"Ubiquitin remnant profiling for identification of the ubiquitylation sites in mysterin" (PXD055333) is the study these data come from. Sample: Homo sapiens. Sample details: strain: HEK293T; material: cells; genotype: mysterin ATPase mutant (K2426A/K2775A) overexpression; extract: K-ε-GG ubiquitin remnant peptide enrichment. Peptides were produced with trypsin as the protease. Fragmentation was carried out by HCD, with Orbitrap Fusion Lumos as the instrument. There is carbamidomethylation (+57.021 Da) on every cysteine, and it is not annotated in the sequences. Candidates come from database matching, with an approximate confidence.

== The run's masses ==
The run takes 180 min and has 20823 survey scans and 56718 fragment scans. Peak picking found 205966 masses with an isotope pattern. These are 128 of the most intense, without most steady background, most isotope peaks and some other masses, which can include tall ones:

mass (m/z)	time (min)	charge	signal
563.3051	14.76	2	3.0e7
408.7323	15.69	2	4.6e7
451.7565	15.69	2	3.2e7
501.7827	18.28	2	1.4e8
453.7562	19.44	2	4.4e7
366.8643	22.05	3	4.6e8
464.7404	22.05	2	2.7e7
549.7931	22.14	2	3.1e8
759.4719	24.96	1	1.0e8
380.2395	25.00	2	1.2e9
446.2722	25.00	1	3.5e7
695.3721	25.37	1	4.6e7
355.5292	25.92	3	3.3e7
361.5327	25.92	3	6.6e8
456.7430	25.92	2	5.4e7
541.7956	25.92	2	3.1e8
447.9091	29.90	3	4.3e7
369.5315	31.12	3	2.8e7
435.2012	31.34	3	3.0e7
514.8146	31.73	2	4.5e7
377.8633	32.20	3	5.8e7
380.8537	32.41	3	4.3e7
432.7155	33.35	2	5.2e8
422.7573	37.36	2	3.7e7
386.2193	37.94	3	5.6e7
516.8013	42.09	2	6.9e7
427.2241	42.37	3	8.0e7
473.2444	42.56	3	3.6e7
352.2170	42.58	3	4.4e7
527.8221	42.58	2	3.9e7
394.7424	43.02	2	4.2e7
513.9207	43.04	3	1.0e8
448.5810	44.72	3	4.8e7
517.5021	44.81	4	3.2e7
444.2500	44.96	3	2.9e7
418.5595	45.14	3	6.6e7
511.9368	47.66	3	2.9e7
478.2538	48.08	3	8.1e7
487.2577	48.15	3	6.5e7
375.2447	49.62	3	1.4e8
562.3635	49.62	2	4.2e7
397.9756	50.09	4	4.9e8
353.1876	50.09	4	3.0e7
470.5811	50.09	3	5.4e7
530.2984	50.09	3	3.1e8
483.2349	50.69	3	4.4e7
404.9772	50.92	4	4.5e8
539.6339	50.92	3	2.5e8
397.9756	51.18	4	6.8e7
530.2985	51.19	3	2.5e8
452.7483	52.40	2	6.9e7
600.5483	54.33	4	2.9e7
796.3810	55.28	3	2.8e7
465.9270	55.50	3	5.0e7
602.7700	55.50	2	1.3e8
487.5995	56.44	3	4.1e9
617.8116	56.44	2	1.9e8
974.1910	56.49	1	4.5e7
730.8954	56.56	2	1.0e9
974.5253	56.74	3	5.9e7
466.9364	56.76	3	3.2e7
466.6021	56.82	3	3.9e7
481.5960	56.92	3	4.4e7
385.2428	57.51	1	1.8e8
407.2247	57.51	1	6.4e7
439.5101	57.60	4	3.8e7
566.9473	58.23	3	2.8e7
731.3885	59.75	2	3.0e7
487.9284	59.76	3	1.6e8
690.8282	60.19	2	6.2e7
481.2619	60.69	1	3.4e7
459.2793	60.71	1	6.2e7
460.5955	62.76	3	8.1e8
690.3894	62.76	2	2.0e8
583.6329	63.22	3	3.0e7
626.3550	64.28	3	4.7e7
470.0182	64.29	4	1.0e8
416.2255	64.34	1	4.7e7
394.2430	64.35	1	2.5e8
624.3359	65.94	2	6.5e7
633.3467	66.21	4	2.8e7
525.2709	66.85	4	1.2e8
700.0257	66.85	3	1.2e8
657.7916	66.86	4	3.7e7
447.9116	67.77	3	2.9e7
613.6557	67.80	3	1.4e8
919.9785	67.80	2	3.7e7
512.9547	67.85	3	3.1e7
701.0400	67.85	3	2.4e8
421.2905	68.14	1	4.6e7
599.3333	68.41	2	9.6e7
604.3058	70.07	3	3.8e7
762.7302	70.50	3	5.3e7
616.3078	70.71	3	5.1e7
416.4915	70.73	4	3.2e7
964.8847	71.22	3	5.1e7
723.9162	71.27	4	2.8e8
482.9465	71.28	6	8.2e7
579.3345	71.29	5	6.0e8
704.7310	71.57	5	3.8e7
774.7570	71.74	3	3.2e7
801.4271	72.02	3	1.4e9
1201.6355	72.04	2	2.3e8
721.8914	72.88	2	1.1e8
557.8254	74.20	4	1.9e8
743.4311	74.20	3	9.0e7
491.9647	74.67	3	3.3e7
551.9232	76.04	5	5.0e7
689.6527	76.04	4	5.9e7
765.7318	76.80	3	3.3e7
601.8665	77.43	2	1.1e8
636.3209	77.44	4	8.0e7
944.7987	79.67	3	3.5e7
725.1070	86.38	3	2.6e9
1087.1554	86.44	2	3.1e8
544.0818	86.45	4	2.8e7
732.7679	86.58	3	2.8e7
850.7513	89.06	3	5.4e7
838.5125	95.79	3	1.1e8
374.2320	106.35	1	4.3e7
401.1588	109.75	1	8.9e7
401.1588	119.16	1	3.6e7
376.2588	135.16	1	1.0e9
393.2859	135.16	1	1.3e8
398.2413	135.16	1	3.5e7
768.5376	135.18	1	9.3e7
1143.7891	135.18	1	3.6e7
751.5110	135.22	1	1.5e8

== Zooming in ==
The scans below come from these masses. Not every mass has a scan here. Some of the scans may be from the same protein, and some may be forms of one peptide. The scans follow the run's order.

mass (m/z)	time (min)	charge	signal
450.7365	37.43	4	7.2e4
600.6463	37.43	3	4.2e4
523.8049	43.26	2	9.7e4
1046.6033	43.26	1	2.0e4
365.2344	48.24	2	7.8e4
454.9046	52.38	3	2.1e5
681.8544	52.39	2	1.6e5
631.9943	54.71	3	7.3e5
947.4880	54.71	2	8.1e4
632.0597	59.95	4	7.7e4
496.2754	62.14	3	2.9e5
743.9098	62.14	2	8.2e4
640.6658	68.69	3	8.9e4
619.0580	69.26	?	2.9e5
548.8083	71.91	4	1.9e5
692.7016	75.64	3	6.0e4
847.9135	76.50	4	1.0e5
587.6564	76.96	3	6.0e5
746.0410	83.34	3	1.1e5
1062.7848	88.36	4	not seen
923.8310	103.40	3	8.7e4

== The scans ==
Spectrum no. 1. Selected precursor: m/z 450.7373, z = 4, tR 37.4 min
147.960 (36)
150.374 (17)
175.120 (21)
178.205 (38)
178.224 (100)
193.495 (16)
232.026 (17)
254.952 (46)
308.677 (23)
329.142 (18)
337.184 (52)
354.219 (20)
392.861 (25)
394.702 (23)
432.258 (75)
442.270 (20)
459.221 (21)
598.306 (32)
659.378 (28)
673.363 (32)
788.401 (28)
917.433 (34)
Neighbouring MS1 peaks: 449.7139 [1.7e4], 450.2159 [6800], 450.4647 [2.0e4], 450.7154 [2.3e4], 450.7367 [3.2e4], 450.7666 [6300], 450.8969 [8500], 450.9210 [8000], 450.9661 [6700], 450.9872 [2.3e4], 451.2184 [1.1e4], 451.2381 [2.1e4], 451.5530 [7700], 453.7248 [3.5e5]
Best match: VAK[GG]VSQGVEDGPDTKR
Confidence in the match: fairly confident
Competing matches: none close
Protein: SUMO-activating enzyme subunit 1 (SAE1, Q9UBE0)
Ion assignments: [(175.120, "y1"), (308.677, "y5 2+"), (337.184, "y6 2+"), (394.702, "y7 2+"), (459.221, "y8 2+"), (673.363, "y6"), (788.401, "y7"), (917.433, "y8")]

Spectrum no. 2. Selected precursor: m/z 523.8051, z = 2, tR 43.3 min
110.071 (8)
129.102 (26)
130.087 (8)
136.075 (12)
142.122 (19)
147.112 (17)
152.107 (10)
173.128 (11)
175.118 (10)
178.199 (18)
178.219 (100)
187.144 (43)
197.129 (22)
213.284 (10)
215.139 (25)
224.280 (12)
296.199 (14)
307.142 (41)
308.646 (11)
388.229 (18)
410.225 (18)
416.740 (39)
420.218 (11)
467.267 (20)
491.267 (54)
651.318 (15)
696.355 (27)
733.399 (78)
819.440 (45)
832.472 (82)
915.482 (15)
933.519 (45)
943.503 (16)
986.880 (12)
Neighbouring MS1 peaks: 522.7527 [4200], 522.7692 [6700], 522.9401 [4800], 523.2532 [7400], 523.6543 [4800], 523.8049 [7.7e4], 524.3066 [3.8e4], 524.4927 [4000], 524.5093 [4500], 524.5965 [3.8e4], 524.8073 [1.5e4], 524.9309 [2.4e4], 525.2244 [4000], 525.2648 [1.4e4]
Best match: LTVK[GG]ALCK
Confidence in the match: confident
Competing matches: none close
Protein: Ubiquitin carboxyl-terminal hydrolase 48 (USP48, Q86UV5)
Ion assignments: [(129.102, "y1-H2O"), (130.087, "y1-NH3"), (147.112, "y1"), (187.144, "a2"), (197.129, "b2-H2O"), (215.139, "b2"), (296.199, "b3-H2O"), (307.142, "y2"), (416.740, "y6 2+"), (467.267, "y7 2+"), (491.267, "y4"), (733.399, "y5"), (832.472, "y6"), (933.519, "y7")]

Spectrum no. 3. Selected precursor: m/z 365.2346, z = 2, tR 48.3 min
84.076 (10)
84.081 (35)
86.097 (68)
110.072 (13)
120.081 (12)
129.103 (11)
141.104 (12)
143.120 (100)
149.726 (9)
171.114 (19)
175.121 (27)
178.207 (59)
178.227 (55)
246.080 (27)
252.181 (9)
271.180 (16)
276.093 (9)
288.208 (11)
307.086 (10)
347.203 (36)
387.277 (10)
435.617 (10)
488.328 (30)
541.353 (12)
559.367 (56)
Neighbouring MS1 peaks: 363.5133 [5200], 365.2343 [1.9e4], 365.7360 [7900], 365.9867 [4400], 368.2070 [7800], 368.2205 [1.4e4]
Best match: GLATVIR
Confidence in the match: fairly confident
Competing matches: none close
Protein: Staphylococcal nuclease domain-containing protein 1 (SND1, Q7KZF4)
Ion assignments: [(86.097, "imm(L/I)"), (143.120, "a2"), (171.114, "b2"), (175.121, "y1"), (271.180, "y2-NH3"), (288.208, "y2"), (387.277, "y3"), (488.328, "y4"), (541.353, "y5-H2O"), (559.367, "y5")]

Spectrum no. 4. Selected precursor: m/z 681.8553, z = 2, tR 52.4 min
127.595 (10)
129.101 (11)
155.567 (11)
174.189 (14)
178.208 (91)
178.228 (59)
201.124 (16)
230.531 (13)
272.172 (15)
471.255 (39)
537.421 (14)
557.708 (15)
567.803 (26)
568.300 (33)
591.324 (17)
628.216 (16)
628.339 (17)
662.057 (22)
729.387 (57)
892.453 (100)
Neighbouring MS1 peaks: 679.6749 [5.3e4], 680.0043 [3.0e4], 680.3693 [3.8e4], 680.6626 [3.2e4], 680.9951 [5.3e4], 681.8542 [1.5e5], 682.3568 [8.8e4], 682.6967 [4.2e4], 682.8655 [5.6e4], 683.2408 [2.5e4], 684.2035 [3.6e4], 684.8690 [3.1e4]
Best match: DLK[GG]YTIENPR
Confidence in the match: confident
Competing matches: none close
Protein: Staphylococcal nuclease domain-containing protein 1 (SND1, Q7KZF4)
Ion assignments: [(201.124, "a2"), (272.172, "y2"), (471.255, "b3"), (567.803, "y8 2+"), (568.300, "y8 2+ M+1"), (628.339, "y5"), (729.387, "y6"), (892.453, "y7")]

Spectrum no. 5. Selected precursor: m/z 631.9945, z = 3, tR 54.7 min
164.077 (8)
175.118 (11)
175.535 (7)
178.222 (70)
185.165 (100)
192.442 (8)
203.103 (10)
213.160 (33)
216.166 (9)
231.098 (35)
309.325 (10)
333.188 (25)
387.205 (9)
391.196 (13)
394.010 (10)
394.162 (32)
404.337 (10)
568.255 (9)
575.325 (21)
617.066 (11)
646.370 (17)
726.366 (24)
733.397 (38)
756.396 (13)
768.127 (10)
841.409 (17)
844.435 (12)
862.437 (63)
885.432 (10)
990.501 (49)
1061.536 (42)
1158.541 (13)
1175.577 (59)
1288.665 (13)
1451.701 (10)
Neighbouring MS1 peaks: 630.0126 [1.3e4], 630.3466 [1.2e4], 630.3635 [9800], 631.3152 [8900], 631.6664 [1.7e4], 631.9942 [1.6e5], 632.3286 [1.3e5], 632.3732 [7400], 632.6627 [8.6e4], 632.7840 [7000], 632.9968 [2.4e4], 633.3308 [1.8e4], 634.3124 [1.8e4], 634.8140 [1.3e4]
Best match: VITEYLNAQESAK[GG]SAR
Confidence in the match: confident
Competing matches: none close
Protein: Staphylococcal nuclease domain-containing protein 1 (SND1, Q7KZF4)
Ion assignments: [(175.118, "y1"), (185.165, "a2"), (203.103, "int(TE-CO)"), (213.160, "b2"), (231.098, "int(TE)"), (333.188, "y3"), (391.196, "int(YLN)"), (394.162, "int(TEY)"), (575.325, "y4"), (646.370, "y5"), (726.366, "y12 2+"), (733.397, "y6"), (841.409, "y14 2+"), (844.435, "y7-H2O"), (862.437, "y7"), (990.501, "y8"), (1061.536, "y9"), (1158.541, "y10-NH3"), (1175.577, "y10"), (1288.665, "y11")]

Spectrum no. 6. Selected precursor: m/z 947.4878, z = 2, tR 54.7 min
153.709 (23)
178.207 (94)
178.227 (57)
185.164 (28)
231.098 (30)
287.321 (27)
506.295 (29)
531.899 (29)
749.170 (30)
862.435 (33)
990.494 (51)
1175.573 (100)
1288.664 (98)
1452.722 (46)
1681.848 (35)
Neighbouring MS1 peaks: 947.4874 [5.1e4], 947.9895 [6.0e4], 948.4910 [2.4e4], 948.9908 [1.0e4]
Same neutral mass as scan 5, at another charge and at about the same time. Shared peaks include scan 5's y7, y8, y10 and y11.
Best match: VITEYLNAQESAK[GG]SAR
Confidence in the match: fairly confident
Competing matches: none close
Protein: Staphylococcal nuclease domain-containing protein 1 (SND1, Q7KZF4)
Ion assignments: [(185.164, "a2"), (231.098, "int(TE)"), (862.435, "y7"), (990.494, "y8"), (1175.573, "y10"), (1288.664, "y11")]

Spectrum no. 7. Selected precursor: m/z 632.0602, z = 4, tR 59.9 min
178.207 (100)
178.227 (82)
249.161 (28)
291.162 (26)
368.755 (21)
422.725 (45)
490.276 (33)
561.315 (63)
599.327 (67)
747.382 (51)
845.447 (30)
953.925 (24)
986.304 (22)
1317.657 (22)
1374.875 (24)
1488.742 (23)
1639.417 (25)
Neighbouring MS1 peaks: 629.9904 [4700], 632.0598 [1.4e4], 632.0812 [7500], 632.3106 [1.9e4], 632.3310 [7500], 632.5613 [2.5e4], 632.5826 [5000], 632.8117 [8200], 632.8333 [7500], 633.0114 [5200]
Best match: RAAATQPDAK[GG]DTPDEPWAFPAR
Confidence in the match: tentative
Competing matches: none close
Protein: Staphylococcal nuclease domain-containing protein 1 (SND1, Q7KZF4), if the peptide is right
Ion assignments: [(291.162, "b6-H2O 2+"), (422.725, "y7 2+"), (490.276, "y4"), (561.315, "y5"), (599.327, "b6"), (747.382, "y6")]

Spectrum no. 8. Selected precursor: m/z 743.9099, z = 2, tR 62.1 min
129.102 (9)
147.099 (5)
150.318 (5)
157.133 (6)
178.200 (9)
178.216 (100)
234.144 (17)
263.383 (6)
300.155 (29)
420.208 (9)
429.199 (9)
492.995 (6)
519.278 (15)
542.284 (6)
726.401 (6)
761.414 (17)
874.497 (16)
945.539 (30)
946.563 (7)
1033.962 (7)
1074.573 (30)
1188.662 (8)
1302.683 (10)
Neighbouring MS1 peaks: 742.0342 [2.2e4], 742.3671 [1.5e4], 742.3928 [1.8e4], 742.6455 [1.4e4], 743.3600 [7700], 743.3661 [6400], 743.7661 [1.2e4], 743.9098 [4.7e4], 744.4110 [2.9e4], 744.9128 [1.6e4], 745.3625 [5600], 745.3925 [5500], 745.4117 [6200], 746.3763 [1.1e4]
Best match: LADLEALK[GG]VADSK
Confidence in the match: confident
Competing matches: none close
Protein: Ribonuclease H2 subunit A (RNASEH2A, O75792)
Ion assignments: [(129.102, "y1-H2O"), (157.133, "a2"), (234.144, "y2"), (300.155, "b3"), (420.208, "y4"), (429.199, "int(ADLE)"), (519.278, "y5"), (542.284, "b5"), (726.401, "b7"), (761.414, "y6"), (874.497, "y7"), (945.539, "y8"), (1074.573, "y9"), (1302.683, "y11")]

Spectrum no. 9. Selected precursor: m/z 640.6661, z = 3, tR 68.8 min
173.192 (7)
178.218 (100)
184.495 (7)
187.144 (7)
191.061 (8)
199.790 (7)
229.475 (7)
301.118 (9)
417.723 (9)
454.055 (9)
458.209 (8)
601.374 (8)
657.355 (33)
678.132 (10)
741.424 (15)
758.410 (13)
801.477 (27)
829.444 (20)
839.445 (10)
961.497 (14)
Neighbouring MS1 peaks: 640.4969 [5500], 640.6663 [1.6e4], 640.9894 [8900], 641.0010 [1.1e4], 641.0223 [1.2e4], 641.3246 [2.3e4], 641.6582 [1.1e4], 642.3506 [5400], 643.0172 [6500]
Best match: NQLNEDYK[GG]TVNNLLK
Confidence in the match: fairly confident
Competing matches: none close
Protein: Ubiquitin carboxyl-terminal hydrolase 48 (USP48, Q86UV5)
Ion assignments: [(187.144, "y3 2+"), (601.374, "y5"), (801.477, "y7"), (839.445, "y13 2+")]

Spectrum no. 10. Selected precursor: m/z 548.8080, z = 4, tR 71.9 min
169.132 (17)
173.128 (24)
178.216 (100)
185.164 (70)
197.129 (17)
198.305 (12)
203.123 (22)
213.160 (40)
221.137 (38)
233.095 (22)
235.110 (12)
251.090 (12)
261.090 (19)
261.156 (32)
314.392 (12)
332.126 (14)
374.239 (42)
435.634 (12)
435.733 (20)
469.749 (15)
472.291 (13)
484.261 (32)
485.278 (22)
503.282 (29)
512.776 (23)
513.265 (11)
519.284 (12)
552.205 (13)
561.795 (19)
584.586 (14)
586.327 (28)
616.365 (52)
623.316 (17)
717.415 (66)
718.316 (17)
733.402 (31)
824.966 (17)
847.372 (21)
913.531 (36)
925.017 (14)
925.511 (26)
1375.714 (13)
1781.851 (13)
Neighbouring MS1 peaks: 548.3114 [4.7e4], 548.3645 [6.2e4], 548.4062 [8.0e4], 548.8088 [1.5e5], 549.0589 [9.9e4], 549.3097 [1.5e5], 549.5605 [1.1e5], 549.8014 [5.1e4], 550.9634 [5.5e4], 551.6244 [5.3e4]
Best match: IVMEAAAK[GG]HLTPVTLELGGK
Confidence in the match: fairly confident
Competing matches: none close
Protein: Aldehyde dehydrogenase family 3 member A2 (ALDH3A2, P51648)
Ion assignments: [(185.164, "a2"), (213.160, "b2"), (261.156, "y3"), (332.126, "int(MEA)"), (374.239, "y4"), (485.278, "y5-H2O"), (503.282, "y5"), (616.365, "y6"), (717.415, "y7"), (824.966, "y15 2+"), (913.531, "y9"), (925.017, "y17 2+"), (925.511, "y17 2+ M+1")]

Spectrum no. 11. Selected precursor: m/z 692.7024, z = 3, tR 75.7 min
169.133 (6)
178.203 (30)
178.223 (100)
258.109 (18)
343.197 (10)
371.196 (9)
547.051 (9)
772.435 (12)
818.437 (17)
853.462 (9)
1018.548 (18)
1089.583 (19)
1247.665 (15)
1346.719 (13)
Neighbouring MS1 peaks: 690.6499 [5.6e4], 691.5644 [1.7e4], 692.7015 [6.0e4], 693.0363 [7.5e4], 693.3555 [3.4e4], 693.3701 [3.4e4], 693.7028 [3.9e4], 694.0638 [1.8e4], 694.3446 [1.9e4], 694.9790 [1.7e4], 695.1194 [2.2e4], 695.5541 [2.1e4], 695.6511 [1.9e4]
Best match: ADALYPVVSAASICAK[GG]VAR
Confidence in the match: fairly confident
Competing matches: none close
Protein: Ribonuclease H2 subunit A (RNASEH2A, O75792)
Ion assignments: [(258.109, "b3"), (343.197, "a4"), (371.196, "b4"), (818.437, "y6"), (853.462, "y15 2+"), (1018.548, "y8"), (1089.583, "y9"), (1247.665, "y11"), (1346.719, "y12")]

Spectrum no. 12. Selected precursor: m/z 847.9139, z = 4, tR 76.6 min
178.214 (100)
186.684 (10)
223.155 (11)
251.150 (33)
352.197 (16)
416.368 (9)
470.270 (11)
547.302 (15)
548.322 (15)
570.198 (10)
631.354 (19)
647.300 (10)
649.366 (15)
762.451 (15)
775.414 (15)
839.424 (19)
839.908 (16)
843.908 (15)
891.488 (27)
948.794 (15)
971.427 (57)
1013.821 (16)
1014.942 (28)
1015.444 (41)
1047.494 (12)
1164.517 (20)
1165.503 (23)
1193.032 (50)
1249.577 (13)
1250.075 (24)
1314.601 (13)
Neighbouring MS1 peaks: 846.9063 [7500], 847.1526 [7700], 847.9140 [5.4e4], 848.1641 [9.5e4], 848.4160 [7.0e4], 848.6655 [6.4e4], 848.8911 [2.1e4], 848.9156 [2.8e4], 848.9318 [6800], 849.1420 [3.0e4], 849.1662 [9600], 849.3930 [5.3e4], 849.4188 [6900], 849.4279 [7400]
Best match: HLTPVTLELGGK[GG]SPCYIDKDCDLDIVCR
Confidence in the match: confident
Competing matches: none close
Protein: Aldehyde dehydrogenase family 3 member A2 (ALDH3A2, P51648)
Ion assignments: [(223.155, "a2"), (251.150, "b2"), (352.197, "b3"), (470.270, "int(LGGK[GG])"), (547.302, "y4"), (548.322, "b5"), (631.354, "b6-H2O"), (647.300, "y10 2+"), (649.366, "b6"), (762.451, "b7"), (775.414, "y6"), (891.488, "b8"), (971.427, "y15 2+"), (1014.942, "y16 2+"), (1015.444, "y16 2+ M+1"), (1164.517, "y18 2+"), (1165.503, "y9"), (1193.032, "y19 2+"), (1249.577, "y20 2+"), (1250.075, "y20 2+ M+1")]

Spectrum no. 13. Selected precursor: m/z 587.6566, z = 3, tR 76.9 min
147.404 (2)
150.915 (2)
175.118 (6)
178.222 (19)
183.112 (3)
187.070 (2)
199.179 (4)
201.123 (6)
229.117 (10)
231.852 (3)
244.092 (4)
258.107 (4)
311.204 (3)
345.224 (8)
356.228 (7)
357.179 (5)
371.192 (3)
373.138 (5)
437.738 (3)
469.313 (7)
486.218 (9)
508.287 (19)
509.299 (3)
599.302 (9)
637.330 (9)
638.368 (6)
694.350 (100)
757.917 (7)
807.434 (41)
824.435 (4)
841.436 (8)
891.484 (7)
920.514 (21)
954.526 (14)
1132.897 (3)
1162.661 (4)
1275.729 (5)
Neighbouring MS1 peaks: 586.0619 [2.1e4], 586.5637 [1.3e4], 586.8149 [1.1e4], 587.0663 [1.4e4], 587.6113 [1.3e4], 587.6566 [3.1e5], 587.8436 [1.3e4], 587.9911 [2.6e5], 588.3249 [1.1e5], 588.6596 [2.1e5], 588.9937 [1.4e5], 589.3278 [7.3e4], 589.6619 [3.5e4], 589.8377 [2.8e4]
Best match: LDQELK[GG]LIGEYGLR
Confidence in the match: confident
Competing matches: none close
Protein: Small ribosomal subunit protein uS4 (RPS9, P46781)
Ion assignments: [(175.118, "y1"), (187.070, "int(GE)"), (201.123, "a2"), (229.117, "b2"), (244.092, "int(DQ)"), (258.107, "int(QE)"), (345.224, "y3"), (356.228, "int(LK[GG])"), (357.179, "b3"), (371.192, "int(QEL)"), (469.313, "int(LK[GG]L)"), (486.218, "b4"), (508.287, "y4"), (599.302, "b5"), (637.330, "y5"), (638.368, "y10 2+"), (694.350, "y6"), (757.917, "y12-H2O 2+"), (807.434, "y7"), (824.435, "y13 2+"), (841.436, "b6"), (920.514, "y8"), (954.526, "b7"), (1162.661, "y9"), (1275.729, "y10")]

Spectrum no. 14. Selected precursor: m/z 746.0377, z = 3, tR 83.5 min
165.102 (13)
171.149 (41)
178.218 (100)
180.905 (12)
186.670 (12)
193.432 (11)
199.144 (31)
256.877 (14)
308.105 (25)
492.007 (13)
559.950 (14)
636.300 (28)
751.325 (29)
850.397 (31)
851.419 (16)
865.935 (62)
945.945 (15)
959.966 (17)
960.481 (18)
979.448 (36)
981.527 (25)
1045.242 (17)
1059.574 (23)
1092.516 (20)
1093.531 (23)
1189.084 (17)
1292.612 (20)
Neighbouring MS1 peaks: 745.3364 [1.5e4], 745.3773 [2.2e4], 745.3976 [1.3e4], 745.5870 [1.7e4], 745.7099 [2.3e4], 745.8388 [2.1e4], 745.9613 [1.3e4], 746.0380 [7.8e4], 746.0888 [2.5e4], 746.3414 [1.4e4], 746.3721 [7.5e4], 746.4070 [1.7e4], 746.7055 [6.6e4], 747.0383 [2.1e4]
Best match: VVFCPVK[GG]EALEVDWSSEK
Confidence in the match: confident
Competing matches: none close
Protein: SUMO-activating enzyme subunit 1 (SAE1, Q9UBE0)
Ion assignments: [(171.149, "a2"), (199.144, "b2"), (308.105, "int(FC)"), (636.300, "y5"), (751.325, "y6"), (850.397, "y7"), (865.935, "y14 2+"), (945.945, "y15 2+"), (979.448, "y8"), (1092.516, "y9"), (1292.612, "y11")]

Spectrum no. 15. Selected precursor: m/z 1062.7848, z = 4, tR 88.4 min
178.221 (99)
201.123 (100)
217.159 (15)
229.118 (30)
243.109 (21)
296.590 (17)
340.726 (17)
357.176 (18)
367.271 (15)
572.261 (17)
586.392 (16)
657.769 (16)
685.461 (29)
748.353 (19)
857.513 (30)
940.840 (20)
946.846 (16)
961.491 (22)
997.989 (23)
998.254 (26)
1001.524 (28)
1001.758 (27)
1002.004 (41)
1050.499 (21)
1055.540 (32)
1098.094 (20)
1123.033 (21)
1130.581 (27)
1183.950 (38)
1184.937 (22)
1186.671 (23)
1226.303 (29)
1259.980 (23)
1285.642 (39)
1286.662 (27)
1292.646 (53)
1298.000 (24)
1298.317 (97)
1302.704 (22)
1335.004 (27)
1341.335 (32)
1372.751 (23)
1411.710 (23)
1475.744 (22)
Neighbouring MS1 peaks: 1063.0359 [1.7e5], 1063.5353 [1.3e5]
Best match: DIQNTQCLLNVEHLSAGCPHVTLQFADSK[GG]GDVGLGLVK
Confidence in the match: fairly confident
Competing matches: none close
Protein: Staphylococcal nuclease domain-containing protein 1 (SND1, Q7KZF4)
Ion assignments: [(201.123, "a2"), (229.118, "b2"), (357.176, "b3"), (572.261, "b5"), (586.392, "y6"), (685.461, "y7"), (857.513, "y9"), (1050.499, "b28 3+"), (1098.094, "y20 2+"), (1186.671, "y11"), (1226.303, "y33 3+"), (1259.980, "y34 3+"), (1285.642, "y24 2+"), (1298.000, "y35 3+"), (1335.004, "b36 3+"), (1372.751, "y13")]

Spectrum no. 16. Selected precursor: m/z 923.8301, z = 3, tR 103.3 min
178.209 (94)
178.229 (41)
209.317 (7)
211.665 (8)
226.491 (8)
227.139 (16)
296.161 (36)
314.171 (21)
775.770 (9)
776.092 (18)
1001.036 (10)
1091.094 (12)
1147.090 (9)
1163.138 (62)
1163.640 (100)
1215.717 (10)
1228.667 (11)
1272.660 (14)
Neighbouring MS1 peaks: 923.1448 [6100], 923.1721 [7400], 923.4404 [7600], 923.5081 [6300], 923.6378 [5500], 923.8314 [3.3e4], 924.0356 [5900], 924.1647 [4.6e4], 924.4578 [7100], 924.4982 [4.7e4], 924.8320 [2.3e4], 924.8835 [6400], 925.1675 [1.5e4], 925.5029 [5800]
Best match: [Acetyl]-ALSMPLNGLK[GG]EEDKEPLIELFVK
Confidence in the match: doubtful
Competing matches: [Acetyl]-ALSMPLNGLKEEDKEPLIELFVK[GG] (doubtful); [Acetyl]-ALSMPLNGLKEEDK[GG]EPLIELFVK (doubtful)
Protein: Chloride intracellular channel protein 4 (CLIC4, Q9Y696), if the peptide is right
Ion assignments for the leading candidate: [(227.139, "b2"), (296.161, "b3-H2O"), (314.171, "b3"), (1001.036, "y16 2+"), (1163.138, "y19 2+"), (1163.640, "b10-H2O"), (1215.717, "y10"), (1228.667, "y20 2+")]

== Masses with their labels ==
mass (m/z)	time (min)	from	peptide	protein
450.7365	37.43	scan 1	VAK[GG]VSQGVEDGPDTKR	SAE1
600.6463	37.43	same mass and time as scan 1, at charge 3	VAK[GG]VSQGVEDGPDTKR	SAE1
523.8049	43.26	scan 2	LTVK[GG]ALCK	USP48
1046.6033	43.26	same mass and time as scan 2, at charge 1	LTVK[GG]ALCK	USP48
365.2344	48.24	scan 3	GLATVIR	SND1
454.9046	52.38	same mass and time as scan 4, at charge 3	DLK[GG]YTIENPR	SND1
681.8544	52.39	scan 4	DLK[GG]YTIENPR	SND1
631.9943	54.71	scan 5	VITEYLNAQESAK[GG]SAR	SND1
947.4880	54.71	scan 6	VITEYLNAQESAK[GG]SAR	SND1
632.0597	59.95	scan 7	RAAATQPDAK[GG]DTPDEPWAFPAR (uncertain)	SND1, if the peptide is right
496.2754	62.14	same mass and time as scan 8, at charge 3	LADLEALK[GG]VADSK	RNASEH2A
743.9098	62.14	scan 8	LADLEALK[GG]VADSK	RNASEH2A
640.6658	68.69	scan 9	NQLNEDYK[GG]TVNNLLK	USP48
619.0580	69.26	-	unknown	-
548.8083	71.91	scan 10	IVMEAAAK[GG]HLTPVTLELGGK	ALDH3A2
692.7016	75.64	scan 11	ADALYPVVSAASICAK[GG]VAR	RNASEH2A
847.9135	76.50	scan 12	HLTPVTLELGGK[GG]SPCYIDKDCDLDIVCR	ALDH3A2
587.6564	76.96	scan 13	LDQELK[GG]LIGEYGLR	RPS9
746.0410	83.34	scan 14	VVFCPVK[GG]EALEVDWSSEK	SAE1
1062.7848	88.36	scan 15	DIQNTQCLLNVEHLSAGCPHVTLQFADSK[GG]GDVGLGLVK	SND1
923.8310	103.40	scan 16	[Acetyl]-ALSMPLNGLK[GG]EEDKEPLIELFVK (only a guess)	CLIC4, if the peptide is right

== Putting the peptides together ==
- Scans 1 and 14: 2 peptides of SUMO-activating enzyme subunit 1 (SAE1, Q9UBE0). These scans cover residues 181-196 and 211-228 of its 346 residues.
- Scans 2 and 9: 2 peptides of Ubiquitin carboxyl-terminal hydrolase 48 (USP48, Q86UV5). These scans cover residues 548-555 and 569-583 of its 1035 residues.
- Scans 3, 4, 5, 6 and 15: 4 peptides of Staphylococcal nuclease domain-containing protein 1 (SND1, Q7KZF4). These scans cover residues 175-184, 458-464, 820-857 and 874-889 of its 910 residues. Scan 7 may belong here too.
- Scans 8 and 11: 2 peptides of Ribonuclease H2 subunit A (RNASEH2A, O75792). These scans cover residues 57-69 and 168-186 of its 299 residues.
- Scans 10 and 12: 2 peptides of Aldehyde dehydrogenase family 3 member A2 (ALDH3A2, P51648). These scans cover residues 192-227 of its 485 residues.